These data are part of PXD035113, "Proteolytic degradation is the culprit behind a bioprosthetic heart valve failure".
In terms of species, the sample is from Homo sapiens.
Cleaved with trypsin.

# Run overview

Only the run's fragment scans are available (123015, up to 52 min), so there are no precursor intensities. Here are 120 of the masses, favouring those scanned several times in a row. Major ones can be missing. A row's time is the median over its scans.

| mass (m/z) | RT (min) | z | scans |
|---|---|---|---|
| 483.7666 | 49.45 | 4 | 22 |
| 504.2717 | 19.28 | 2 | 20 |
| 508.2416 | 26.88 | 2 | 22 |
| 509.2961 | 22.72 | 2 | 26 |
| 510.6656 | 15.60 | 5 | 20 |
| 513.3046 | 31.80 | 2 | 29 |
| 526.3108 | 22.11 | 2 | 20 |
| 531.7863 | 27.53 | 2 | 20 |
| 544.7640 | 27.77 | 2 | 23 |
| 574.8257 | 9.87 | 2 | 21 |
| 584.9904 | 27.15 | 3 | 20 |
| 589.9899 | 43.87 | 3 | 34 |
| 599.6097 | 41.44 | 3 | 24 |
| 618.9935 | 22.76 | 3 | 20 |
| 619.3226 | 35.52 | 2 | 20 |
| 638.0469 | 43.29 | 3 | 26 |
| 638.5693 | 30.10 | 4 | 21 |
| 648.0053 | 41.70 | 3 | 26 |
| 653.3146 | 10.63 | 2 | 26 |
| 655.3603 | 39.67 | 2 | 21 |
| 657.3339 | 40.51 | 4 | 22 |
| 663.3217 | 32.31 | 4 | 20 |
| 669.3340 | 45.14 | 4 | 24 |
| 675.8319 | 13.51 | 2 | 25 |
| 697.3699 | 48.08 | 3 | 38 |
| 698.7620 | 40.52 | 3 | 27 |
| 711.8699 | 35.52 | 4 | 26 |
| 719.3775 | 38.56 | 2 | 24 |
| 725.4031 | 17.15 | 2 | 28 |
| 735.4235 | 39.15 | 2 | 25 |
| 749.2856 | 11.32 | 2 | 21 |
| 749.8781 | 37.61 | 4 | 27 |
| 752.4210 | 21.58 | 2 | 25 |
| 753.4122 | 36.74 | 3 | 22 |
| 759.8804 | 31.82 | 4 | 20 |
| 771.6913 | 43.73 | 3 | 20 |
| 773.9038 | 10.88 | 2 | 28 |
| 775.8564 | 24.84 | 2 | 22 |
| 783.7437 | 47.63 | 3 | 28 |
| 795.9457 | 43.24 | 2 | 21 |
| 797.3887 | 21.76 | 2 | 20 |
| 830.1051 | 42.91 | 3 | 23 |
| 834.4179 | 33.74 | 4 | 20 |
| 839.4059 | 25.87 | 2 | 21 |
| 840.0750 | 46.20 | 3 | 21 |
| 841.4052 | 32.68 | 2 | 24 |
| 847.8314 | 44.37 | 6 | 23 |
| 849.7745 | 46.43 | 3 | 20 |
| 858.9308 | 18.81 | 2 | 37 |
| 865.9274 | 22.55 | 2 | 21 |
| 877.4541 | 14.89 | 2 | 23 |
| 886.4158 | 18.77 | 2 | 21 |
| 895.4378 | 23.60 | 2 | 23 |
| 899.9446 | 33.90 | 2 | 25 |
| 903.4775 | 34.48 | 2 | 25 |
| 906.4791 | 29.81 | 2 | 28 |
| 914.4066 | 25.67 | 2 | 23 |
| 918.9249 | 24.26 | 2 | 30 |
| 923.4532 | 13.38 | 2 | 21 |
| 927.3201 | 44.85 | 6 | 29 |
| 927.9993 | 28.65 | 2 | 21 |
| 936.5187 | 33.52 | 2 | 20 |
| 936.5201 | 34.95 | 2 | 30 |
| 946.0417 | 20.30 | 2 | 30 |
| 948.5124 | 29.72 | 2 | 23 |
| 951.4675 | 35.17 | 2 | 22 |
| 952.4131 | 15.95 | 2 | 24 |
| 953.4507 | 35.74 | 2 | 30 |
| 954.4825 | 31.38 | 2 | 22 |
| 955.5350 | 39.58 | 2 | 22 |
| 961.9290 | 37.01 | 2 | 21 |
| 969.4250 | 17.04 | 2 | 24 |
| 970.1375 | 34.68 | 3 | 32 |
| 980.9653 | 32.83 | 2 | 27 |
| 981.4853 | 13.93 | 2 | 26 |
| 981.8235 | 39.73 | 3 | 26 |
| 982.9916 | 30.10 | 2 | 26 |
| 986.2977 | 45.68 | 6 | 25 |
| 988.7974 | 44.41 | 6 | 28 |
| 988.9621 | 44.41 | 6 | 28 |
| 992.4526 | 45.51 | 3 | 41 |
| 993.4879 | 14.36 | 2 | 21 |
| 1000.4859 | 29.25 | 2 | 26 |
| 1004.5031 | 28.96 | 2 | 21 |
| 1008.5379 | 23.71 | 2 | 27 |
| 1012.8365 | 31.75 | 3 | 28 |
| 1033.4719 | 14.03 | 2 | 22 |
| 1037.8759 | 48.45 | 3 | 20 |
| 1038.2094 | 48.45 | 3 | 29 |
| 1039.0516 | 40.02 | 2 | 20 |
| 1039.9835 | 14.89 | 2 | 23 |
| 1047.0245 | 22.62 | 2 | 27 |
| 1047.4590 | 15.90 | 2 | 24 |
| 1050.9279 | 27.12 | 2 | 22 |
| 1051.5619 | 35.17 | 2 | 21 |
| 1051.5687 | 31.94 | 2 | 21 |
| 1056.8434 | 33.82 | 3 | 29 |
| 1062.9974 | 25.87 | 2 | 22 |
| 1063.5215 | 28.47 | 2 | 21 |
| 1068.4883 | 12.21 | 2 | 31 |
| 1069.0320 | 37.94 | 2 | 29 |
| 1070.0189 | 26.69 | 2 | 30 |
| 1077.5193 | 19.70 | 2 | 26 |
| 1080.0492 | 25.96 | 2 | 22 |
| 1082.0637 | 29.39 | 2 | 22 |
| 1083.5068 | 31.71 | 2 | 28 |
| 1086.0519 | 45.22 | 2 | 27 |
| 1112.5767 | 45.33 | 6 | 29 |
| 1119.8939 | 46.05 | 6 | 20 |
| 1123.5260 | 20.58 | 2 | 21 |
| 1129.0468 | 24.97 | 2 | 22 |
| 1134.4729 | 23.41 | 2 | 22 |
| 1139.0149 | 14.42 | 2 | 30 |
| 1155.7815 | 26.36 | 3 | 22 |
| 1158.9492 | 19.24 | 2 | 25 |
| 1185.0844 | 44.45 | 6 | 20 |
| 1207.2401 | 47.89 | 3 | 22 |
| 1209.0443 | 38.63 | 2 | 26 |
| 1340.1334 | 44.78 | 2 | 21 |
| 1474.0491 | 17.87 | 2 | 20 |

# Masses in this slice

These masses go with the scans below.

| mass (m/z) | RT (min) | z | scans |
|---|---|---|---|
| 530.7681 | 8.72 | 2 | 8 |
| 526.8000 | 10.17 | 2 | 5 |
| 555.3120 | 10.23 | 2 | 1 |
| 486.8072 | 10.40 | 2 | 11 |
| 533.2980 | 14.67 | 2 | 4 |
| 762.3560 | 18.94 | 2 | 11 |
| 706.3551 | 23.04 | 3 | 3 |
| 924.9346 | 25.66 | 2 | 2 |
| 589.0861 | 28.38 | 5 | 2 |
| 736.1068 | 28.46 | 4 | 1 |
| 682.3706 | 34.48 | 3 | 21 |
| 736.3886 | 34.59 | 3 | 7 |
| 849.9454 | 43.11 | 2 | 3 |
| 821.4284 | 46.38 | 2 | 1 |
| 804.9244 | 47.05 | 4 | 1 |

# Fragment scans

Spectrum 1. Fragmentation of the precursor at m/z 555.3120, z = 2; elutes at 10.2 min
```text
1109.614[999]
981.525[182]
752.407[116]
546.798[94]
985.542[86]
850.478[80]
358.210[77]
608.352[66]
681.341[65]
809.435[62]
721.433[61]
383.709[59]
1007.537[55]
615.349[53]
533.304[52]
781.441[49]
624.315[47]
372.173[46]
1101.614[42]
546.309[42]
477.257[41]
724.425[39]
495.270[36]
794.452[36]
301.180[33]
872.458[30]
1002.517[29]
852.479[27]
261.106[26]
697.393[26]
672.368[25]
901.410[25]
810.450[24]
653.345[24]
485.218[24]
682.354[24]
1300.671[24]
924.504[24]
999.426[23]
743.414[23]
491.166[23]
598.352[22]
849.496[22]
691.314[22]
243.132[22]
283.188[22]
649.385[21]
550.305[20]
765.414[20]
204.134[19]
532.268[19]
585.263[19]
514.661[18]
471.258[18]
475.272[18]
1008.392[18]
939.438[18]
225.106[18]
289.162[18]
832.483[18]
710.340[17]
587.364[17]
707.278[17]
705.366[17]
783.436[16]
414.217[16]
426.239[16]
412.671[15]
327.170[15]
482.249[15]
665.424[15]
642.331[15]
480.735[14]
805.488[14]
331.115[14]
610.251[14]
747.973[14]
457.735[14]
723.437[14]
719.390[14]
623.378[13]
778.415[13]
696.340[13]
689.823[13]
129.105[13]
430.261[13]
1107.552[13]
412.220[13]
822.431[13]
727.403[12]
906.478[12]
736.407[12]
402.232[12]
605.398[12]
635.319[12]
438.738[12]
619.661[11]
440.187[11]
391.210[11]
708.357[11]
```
Annotated peaks:
ion	m/z
y2	204.134
y4	495.270
y5	608.352
y6	721.433
y7	850.478
y8	981.525
b5	615.349
b6	809.435
b7	906.478
b8²⁺	482.249
y4-H2O	477.257
y7-H2O	832.483
a6	781.441
precursor-H2O²⁺	546.309
precursor-NH3²⁺	546.798
precursor	1109.614
Rank 1: KMEILH(cam)PGK
Chance of being right: 55%
Also possible: KMEILHPGK(cam) (15%); something else (30%)
Localization is not certain.

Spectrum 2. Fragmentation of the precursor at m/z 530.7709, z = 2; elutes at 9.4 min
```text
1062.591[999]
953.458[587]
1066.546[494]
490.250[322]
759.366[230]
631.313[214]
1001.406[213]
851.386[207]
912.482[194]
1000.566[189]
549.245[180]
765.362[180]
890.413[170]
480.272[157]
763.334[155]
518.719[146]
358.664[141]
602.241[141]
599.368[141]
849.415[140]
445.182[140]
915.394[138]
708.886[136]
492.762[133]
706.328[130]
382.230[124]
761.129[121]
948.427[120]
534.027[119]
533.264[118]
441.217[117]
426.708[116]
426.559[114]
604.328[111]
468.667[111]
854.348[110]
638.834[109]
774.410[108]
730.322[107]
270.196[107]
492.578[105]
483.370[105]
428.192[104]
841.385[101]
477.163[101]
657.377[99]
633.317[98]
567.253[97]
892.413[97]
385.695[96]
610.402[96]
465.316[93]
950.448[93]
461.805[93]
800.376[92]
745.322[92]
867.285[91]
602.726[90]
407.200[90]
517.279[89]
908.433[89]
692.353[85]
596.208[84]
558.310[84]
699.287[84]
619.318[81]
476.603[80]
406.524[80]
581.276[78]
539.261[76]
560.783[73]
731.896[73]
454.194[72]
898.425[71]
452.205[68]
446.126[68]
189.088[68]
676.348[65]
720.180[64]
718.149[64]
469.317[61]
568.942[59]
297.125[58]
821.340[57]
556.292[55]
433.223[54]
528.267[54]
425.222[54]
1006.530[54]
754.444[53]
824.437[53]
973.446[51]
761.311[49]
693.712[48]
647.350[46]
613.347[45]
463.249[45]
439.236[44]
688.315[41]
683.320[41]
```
Annotated peaks:
ion	m/z
y5	517.279
y7	759.366
b6	631.313
Rank 1: SLTQNSAPSR
Chance of being right: 35%
Also possible: something else (65%)

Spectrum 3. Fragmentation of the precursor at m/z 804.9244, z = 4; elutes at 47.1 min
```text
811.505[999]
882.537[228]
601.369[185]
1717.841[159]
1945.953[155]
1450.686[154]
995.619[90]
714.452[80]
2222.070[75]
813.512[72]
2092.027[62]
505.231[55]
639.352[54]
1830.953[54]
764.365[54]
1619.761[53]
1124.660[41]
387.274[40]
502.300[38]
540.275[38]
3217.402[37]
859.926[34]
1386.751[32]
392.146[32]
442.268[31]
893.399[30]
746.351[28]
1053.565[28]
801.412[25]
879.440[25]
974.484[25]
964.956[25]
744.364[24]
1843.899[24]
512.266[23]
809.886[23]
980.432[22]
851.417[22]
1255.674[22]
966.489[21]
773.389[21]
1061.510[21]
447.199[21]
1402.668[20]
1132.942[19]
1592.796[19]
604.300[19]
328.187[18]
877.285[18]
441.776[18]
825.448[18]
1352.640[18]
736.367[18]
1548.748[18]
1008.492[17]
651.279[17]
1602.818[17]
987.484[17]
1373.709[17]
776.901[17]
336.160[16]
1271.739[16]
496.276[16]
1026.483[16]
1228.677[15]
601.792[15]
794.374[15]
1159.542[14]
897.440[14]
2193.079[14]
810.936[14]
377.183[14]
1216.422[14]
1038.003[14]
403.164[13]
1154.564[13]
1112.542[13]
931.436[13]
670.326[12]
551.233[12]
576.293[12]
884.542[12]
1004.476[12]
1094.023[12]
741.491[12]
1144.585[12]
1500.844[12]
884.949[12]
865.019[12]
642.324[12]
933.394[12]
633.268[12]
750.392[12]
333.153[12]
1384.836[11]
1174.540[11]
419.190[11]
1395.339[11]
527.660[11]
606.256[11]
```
Annotated peaks:
ion	m/z
y3	387.274
y4	502.300
y5	601.369
y6	714.452
y7	811.505
y8	882.537
y8²⁺	441.776
y9	995.619
y10	1124.660
y11	1271.739
y12	1386.751
b3	336.160
b5	651.279
b6	764.365
b7	893.399
b8	980.432
b10²⁺	604.300
b12	1450.686
b14²⁺	809.886
b15	1717.841
b16	1830.953
b17	1945.953
b19	2222.070
b5-H2O	633.268
b6-H2O	746.351
b9-H2O	1061.510
b17-NH3²⁺	964.956
b18-H2O²⁺	1038.003
a6	736.367
internal VID	328.187
internal DFE	392.146
internal SEW	403.164
internal PAVID	496.276
internal IDFE	505.231
Rank 1: TFSEWLESVKENPAVIDFELAPIVDLVR
Chance of being right: 99%

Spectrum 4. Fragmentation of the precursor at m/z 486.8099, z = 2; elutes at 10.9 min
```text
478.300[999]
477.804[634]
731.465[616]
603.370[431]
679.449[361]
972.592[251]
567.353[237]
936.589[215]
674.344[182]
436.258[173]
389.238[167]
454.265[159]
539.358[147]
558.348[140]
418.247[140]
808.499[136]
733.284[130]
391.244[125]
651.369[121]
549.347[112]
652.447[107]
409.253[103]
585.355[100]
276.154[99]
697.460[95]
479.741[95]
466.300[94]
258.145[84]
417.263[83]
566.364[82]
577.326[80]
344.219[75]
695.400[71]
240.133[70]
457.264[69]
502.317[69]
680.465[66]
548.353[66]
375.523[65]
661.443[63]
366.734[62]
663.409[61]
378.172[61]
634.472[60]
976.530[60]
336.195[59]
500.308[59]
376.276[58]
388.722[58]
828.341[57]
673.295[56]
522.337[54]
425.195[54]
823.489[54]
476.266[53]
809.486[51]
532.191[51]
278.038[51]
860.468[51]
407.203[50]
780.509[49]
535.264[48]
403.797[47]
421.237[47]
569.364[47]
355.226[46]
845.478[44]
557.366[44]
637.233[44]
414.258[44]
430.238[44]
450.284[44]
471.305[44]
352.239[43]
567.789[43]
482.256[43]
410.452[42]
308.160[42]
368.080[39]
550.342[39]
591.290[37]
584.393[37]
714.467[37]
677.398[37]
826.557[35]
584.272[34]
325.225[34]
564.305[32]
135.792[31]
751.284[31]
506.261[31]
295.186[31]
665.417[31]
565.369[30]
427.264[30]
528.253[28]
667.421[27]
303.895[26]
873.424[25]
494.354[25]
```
Annotated peaks:
ion	m/z
y2	276.154
y3	389.238
y4	502.317
y5	603.370
y6	731.465
b6	697.460
y2-H2O	258.145
y5-H2O	585.355
b4-NH3	454.265
b5-H2O	566.364
b5-NH3	567.353
b6-H2O	679.449
b7-H2O	808.499
precursor-H2O²⁺	477.804
internal TLIE	457.264
Rank 1: QIKTLIEK
Chance of being right: 99%

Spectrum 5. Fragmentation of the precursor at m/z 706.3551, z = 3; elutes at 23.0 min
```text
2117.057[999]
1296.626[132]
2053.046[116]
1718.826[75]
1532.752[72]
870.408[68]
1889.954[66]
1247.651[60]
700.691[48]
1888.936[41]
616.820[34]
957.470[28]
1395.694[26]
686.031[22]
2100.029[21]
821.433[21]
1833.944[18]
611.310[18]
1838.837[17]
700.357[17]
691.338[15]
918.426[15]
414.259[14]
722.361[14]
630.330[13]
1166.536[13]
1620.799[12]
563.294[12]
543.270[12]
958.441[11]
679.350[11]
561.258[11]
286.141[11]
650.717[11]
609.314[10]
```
Annotated peaks:
ion	m/z
y6	870.408
y8²⁺	543.270
y10	1296.626
y11	1395.694
y12	1532.752
y13	1718.826
y14³⁺	611.310
y15	1888.936
b3	286.141
b6	722.361
b7	821.433
b11	1247.651
precursor-H2O³⁺	700.357
precursor	2117.057
y15 iso1	1889.954
Rank 1: DLGIWHVPNKSPM(ox)QHWR
Chance of being right: 98%

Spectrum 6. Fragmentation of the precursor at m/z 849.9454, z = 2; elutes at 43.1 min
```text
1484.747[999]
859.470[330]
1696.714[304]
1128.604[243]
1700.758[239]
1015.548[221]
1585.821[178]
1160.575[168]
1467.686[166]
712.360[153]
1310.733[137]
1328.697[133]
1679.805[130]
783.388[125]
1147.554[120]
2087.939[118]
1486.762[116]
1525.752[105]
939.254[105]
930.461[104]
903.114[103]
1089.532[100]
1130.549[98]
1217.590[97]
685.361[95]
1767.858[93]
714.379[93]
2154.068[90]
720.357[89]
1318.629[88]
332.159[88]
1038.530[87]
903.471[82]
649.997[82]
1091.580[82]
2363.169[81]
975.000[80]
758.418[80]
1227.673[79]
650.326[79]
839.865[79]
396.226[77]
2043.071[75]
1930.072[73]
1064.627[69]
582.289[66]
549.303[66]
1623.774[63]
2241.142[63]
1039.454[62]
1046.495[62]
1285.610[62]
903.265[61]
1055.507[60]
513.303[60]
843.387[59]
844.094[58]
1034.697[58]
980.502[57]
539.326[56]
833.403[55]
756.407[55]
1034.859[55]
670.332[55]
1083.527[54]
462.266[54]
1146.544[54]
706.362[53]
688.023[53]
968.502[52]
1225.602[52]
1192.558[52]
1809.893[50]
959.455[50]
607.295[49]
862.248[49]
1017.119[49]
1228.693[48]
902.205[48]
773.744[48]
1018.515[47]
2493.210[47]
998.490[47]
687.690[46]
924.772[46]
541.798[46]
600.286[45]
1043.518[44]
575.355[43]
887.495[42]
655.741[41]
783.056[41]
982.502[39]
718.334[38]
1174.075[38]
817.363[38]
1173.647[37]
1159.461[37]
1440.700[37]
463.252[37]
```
Annotated peaks:
ion	m/z
y5	685.361
y6	756.407
y7	903.471
y8	1089.532
y9	1160.575
y12	1484.747
y13	1585.821
b5	539.326
Rank 1: ITPNLAE(cam)FAFSLYR
Chance of being right: 90%

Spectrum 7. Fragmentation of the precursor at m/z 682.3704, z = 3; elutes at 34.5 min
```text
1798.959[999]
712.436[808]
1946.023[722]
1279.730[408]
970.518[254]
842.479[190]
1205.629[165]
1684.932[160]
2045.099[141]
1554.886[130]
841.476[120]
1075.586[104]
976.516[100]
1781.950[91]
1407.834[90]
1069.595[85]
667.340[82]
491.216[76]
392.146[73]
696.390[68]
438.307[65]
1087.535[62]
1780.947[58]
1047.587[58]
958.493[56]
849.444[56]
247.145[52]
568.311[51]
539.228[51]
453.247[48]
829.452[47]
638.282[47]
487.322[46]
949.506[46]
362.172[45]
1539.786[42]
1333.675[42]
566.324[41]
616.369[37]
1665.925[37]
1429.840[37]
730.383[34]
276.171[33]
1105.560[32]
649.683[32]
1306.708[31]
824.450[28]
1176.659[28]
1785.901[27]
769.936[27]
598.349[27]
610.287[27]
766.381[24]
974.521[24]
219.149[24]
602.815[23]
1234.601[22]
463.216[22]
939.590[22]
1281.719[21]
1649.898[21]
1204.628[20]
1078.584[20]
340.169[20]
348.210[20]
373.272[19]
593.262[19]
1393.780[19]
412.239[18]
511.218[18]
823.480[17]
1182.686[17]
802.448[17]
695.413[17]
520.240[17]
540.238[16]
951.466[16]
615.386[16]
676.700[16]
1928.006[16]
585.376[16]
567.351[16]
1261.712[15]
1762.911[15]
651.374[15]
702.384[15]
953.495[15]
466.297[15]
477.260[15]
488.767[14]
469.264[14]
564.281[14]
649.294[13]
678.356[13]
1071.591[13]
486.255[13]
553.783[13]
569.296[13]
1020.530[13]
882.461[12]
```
Annotated peaks:
ion	m/z
y4	487.322
y5	615.386
y6	712.436
y7	841.476
y8	970.518
y9	1069.595
y10	1182.686
y11	1279.730
y12	1407.834
y13	1554.886
y14²⁺	842.479
y15	1798.959
y16	1946.023
b2	247.145
b3	362.172
b4	491.216
b5	638.282
b6	766.381
b8	976.516
b8²⁺	488.767
b9	1075.586
b10	1204.628
b10²⁺	602.815
b11	1333.675
b11²⁺	667.340
b15	1785.901
y5-NH3	598.349
y6-NH3	695.413
y6-NH3²⁺	348.210
y7-H2O	823.480
y7-NH3	824.450
y7-H2O²⁺	412.239
y8-NH3	953.495
y8-NH3²⁺	477.260
y11-H2O	1261.712
y14-H2O	1665.925
y15-H2O	1780.947
y15-NH3	1781.950
y16-H2O	1928.006
b8-H2O	958.493
a2	219.149
a5	610.287
a9	1047.587
precursor-NH3³⁺	676.700
precursor	2045.099
internal FK	276.171
internal FDE	392.146
internal KPLV	438.307
internal PQNL	453.247
internal DEFK	520.240
Rank 1: VFDEFKPLVEEPQNLIK
Chance of being right: 99%

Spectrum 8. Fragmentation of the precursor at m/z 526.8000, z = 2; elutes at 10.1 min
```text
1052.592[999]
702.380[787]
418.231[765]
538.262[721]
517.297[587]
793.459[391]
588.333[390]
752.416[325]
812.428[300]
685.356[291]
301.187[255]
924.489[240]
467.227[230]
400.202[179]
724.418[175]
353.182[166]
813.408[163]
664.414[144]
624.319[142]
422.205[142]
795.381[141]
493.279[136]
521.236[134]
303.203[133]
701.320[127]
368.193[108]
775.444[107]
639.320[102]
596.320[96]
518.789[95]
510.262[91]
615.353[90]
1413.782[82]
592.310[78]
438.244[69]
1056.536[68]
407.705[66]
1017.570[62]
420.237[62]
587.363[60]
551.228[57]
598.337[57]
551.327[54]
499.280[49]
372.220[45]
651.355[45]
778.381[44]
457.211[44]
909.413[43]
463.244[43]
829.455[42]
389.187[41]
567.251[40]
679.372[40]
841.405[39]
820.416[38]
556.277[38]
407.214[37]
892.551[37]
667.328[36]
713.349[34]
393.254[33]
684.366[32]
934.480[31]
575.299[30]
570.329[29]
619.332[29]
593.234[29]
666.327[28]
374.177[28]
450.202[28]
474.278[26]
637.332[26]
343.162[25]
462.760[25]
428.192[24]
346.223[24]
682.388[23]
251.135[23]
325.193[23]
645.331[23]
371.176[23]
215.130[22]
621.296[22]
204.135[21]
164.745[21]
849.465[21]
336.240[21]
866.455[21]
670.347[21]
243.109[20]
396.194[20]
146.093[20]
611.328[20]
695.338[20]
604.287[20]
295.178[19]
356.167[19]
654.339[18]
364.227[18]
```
Annotated peaks:
ion	m/z
y2	204.135
y3	301.187
y4	438.244
y5	551.327
y6	664.414
y7	793.459
y8	924.489
y8²⁺	462.760
b3	389.187
b5	615.353
b6	752.416
b7	849.465
y4-H2O	420.237
y7-H2O	775.444
b3-H2O	371.176
b5-NH3	598.337
b6-NH3²⁺	368.193
a5	587.363
a6	724.418
precursor	1052.592
Rank 1: KMEILHPGK
Chance of being right: 99%

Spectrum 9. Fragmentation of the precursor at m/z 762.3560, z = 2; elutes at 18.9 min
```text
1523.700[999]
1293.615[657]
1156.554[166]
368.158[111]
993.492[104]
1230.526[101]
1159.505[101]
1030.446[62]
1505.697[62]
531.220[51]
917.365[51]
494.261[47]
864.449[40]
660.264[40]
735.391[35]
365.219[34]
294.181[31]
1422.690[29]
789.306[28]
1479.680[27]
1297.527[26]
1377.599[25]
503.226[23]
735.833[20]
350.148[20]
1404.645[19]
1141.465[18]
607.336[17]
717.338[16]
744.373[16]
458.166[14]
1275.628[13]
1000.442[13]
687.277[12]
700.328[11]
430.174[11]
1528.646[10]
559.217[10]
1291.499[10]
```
Annotated peaks:
ion	m/z
y2	294.181
y3	365.219
y4	494.261
y7	864.449
y8	993.492
y9	1156.554
y10	1293.615
b3	368.158
b4	531.220
b5	660.264
b6	789.306
b7	917.365
b8	1030.446
b10	1230.526
b11	1377.599
y11-H2O	1404.645
b3-H2O	350.148
a4	503.226
precursor	1523.700
internal EHY	430.174
internal EHYE	559.217
Rank 1: TEHYEEQIEAFK
Chance of being right: 99%

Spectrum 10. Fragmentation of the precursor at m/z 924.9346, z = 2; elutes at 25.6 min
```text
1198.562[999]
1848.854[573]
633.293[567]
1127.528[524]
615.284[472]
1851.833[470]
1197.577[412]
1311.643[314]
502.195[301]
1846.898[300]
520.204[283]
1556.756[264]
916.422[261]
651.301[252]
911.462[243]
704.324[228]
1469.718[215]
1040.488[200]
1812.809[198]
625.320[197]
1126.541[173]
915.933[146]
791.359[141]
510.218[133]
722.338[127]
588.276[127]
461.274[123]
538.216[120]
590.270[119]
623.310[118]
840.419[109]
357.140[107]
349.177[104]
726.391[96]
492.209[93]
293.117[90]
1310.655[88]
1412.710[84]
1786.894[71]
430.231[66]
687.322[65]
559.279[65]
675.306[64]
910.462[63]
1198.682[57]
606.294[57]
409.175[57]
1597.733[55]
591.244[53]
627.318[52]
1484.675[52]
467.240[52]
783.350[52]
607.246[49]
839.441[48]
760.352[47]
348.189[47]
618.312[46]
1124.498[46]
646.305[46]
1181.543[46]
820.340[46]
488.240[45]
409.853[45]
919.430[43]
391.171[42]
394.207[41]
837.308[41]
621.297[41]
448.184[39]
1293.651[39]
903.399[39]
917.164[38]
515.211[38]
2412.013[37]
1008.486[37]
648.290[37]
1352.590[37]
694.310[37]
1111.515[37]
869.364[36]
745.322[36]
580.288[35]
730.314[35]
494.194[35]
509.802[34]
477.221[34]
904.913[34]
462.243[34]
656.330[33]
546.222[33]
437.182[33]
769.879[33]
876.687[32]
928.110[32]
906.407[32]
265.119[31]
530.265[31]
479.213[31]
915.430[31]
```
Annotated peaks:
ion	m/z
y3	348.189
y4	461.274
y7	840.419
y8	911.462
y9	1040.488
y10	1127.528
y11	1198.562
y12	1311.643
y12²⁺	656.330
y13	1412.710
y14	1469.718
y15	1556.756
b2	293.117
b5	538.216
b6	651.301
b7	722.338
y11-NH3	1181.543
y12-H2O	1293.651
y15-H2O²⁺	769.879
b5-H2O	520.204
b6-H2O	633.293
b7-H2O	704.324
b8-H2O	791.359
b15-H2O	1597.733
a2	265.119
a5	510.218
a6	623.310
precursor-H2O²⁺	915.933
precursor-NH3²⁺	916.422
precursor	1848.854
internal YSGT	409.175
Rank 1: EYSGTIASEAN(deam)TYLNSK
Chance of being right: 55%
Also possible: EYSGTIASEANTYLN(deam)SK (10%); something else (35%)
Localization is not certain.

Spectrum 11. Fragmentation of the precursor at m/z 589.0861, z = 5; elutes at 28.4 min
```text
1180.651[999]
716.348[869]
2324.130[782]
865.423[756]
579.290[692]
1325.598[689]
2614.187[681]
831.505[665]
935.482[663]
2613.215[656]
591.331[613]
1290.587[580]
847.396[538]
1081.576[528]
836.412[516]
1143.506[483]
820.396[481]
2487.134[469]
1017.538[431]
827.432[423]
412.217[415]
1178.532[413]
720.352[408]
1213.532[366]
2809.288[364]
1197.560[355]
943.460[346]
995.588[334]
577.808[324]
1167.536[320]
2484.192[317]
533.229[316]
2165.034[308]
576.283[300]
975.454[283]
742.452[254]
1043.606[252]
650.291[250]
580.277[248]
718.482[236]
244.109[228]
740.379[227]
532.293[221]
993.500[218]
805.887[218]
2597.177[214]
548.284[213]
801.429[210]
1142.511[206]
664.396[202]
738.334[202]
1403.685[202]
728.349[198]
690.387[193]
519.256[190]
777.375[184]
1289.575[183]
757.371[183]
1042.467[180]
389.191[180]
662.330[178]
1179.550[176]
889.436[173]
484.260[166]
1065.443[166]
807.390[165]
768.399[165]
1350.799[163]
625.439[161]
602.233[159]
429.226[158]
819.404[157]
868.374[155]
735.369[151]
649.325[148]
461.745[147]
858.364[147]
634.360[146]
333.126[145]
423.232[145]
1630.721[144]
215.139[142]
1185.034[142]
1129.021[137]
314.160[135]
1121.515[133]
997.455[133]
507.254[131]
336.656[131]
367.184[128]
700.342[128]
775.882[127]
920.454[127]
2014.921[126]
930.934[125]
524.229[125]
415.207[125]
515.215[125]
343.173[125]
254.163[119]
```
Annotated peaks:
ion	m/z
y5	579.290
y6	716.348
y7	847.396
y10	1142.511
y11	1289.575
y23	2614.187
b2	215.139
y23-NH3	2597.177
Rank 1: TLLEC(cam)GVRPGHGDFLFTGHMHFGEAR
Chance of being right: 90%

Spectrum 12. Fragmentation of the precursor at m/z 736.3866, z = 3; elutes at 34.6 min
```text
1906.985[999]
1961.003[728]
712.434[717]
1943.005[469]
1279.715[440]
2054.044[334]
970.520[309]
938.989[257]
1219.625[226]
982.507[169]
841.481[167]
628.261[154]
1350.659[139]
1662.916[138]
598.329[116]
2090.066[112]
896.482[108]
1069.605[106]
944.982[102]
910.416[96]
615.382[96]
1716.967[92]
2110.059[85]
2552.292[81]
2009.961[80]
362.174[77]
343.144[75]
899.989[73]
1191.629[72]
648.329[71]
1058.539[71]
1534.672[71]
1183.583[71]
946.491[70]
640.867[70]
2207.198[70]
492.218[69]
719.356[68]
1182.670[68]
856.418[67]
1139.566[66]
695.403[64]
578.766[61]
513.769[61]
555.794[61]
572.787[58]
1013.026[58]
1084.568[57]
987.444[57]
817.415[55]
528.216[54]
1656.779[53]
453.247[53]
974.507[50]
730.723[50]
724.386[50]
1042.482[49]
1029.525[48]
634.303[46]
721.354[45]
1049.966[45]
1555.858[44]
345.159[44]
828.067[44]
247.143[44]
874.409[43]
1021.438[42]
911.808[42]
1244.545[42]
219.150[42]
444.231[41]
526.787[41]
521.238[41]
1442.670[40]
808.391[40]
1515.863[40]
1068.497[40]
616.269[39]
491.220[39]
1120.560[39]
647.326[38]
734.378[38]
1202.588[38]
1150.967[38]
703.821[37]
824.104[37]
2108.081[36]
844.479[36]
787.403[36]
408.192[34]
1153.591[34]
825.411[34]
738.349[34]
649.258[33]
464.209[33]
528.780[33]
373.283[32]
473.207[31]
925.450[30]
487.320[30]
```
Compared with scan 7, this peptide measures about 162.05 Da heavier. Recurring here: that scan's y4, y5, y6, y7, y8, y9, y10 and y11. Moved by the same mass: scan 7's y13 to 1716.967, y15 to 1961.003, y16 to 2108.081.
Annotated peaks:
ion	m/z
y3	373.283
y4	487.320
y5	615.382
y6	712.434
y7	841.481
y8	970.520
y9	1069.605
y10	1182.670
y11	1279.715
y13	1716.967
y15	1961.003
y16	2108.081
b2	247.143
b3	362.174
b4	491.220
y6-NH3	695.403
y9-NH3²⁺	526.787
y15-H2O	1943.005
y16-H2O	2090.066
b4-H2O	473.207
b6-H2O	910.416
b8-H2O	1120.560
b9-H2O	1219.625
a2	219.150
precursor-NH3³⁺	730.723
internal PQNL	453.247
Rank 1: VFDEFK(hex)PLVEEPQNLIK
Chance of being right: 90%

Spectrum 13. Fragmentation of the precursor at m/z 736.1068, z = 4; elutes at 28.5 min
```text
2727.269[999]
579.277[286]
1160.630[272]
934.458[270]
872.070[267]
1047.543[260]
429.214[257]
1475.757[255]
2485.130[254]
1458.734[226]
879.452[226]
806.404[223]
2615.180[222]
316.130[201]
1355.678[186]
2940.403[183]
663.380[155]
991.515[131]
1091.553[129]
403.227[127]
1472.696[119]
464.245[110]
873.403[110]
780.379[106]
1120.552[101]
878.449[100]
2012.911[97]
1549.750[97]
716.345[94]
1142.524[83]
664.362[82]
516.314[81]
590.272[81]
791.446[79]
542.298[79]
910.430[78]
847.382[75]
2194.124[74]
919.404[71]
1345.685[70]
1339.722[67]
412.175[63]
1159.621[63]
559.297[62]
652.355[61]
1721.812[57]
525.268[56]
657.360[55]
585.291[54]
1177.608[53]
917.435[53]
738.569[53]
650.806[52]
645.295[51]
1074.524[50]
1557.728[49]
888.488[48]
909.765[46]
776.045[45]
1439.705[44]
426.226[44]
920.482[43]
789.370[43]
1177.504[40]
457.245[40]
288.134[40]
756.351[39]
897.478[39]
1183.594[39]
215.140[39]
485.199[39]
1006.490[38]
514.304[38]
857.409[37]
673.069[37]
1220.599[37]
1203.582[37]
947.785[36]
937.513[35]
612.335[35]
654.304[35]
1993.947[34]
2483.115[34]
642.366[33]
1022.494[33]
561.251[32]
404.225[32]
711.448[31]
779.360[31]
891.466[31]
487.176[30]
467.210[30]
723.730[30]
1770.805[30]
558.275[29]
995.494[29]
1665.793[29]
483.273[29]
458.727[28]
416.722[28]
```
Same neutral mass as scan 11, at another charge and at about the same time. Shared peaks include that scan's b2, y5, y6, y7 and y10.
Annotated peaks:
ion	m/z
y5	579.277
y6	716.345
y7	847.382
y10	1142.524
y11²⁺	645.295
y13	1549.750
y15	1721.812
y18	2012.911
y22	2485.130
y23³⁺	872.070
y23⁴⁺	654.304
y24	2727.269
y24³⁺	909.765
b2	215.140
b11	1220.599
b11-NH3	1203.582
Rank 1: TLLEC(cam)GVRPGHGDFLFTGHMHFGEAR
Chance of being right: 90%

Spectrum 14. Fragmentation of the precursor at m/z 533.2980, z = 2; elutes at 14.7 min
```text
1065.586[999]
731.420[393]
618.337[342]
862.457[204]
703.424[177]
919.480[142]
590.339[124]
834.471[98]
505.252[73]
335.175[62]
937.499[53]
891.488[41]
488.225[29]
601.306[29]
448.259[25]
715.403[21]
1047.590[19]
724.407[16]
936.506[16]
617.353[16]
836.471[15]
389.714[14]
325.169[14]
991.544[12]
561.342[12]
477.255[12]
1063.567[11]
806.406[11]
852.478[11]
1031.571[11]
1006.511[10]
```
Annotated peaks:
ion	m/z
y3	335.175
y4	448.259
y5	561.342
y6	724.407
b4	505.252
b5	618.337
b6	731.420
b7	862.457
b8	919.480
y8-NH3	991.544
b4-NH3	488.225
b5-NH3	601.306
a4	477.255
a5	590.339
a6	703.424
a7	834.471
a8	891.488
precursor	1065.586
Rank 1: GRQYLIMGK
Chance of being right: 99%

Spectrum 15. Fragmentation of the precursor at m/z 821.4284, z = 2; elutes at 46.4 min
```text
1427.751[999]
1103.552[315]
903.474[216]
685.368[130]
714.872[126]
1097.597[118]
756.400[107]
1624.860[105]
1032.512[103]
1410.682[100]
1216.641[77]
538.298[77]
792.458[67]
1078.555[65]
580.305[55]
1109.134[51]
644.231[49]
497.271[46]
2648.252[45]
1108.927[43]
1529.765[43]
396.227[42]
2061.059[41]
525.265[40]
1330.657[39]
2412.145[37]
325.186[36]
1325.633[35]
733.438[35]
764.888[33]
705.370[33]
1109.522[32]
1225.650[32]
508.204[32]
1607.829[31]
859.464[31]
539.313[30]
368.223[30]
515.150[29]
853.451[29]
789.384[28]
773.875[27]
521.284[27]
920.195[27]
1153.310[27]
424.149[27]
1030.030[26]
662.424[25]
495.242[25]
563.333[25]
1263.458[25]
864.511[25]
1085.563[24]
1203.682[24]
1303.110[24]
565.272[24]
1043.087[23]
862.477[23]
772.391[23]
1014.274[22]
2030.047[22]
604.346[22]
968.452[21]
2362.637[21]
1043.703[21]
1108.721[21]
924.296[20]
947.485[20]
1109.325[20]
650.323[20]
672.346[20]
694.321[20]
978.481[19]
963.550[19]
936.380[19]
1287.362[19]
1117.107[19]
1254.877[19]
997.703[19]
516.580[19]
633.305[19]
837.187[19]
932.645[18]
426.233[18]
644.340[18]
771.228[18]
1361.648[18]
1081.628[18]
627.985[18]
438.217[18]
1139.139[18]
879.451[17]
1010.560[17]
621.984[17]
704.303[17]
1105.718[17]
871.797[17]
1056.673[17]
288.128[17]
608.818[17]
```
Relative to scan 6, the neutral mass is about 57.03 Da lighter. The peaks in common include scan 6's b5, y5, y6 and y7. Moved by the same mass: that scan's y8 to 1032.512, y9 to 1103.552.
Annotated peaks:
ion	m/z
y4	538.298
y5	685.368
y6	756.400
y7	903.474
y8	1032.512
y9	1103.552
y10	1216.641
y10²⁺	608.818
y11	1330.657
y12	1427.751
y13²⁺	764.888
b4	426.233
b5	539.313
y9-H2O	1085.563
y12-NH3	1410.682
y12-H2O²⁺	705.370
internal PNL	325.186
internal PNLAE	525.265
Rank 1: ITPNLAEFAFSLYR
Chance of being right: 90%

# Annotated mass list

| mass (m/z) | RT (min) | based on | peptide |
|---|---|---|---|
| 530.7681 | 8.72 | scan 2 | SLTQNSAPSR (only a guess) |
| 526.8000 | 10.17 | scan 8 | KMEILHPGK |
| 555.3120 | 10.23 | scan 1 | KMEILH(cam)PGK (uncertain) |
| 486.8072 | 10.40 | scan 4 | QIKTLIEK |
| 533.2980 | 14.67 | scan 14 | GRQYLIMGK |
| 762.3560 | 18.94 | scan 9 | TEHYEEQIEAFK |
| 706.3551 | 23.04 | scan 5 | DLGIWHVPNKSPM(ox)QHWR |
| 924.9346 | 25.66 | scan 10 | EYSGTIASEAN(deam)TYLNSK (uncertain) |
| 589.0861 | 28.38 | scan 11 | TLLEC(cam)GVRPGHGDFLFTGHMHFGEAR |
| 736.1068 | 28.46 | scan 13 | TLLEC(cam)GVRPGHGDFLFTGHMHFGEAR |
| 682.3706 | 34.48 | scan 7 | VFDEFKPLVEEPQNLIK |
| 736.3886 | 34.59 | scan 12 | VFDEFK(hex)PLVEEPQNLIK |
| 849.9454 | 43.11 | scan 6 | ITPNLAE(cam)FAFSLYR |
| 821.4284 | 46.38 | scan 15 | ITPNLAEFAFSLYR |
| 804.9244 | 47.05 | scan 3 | TFSEWLESVKENPAVIDFELAPIVDLVR |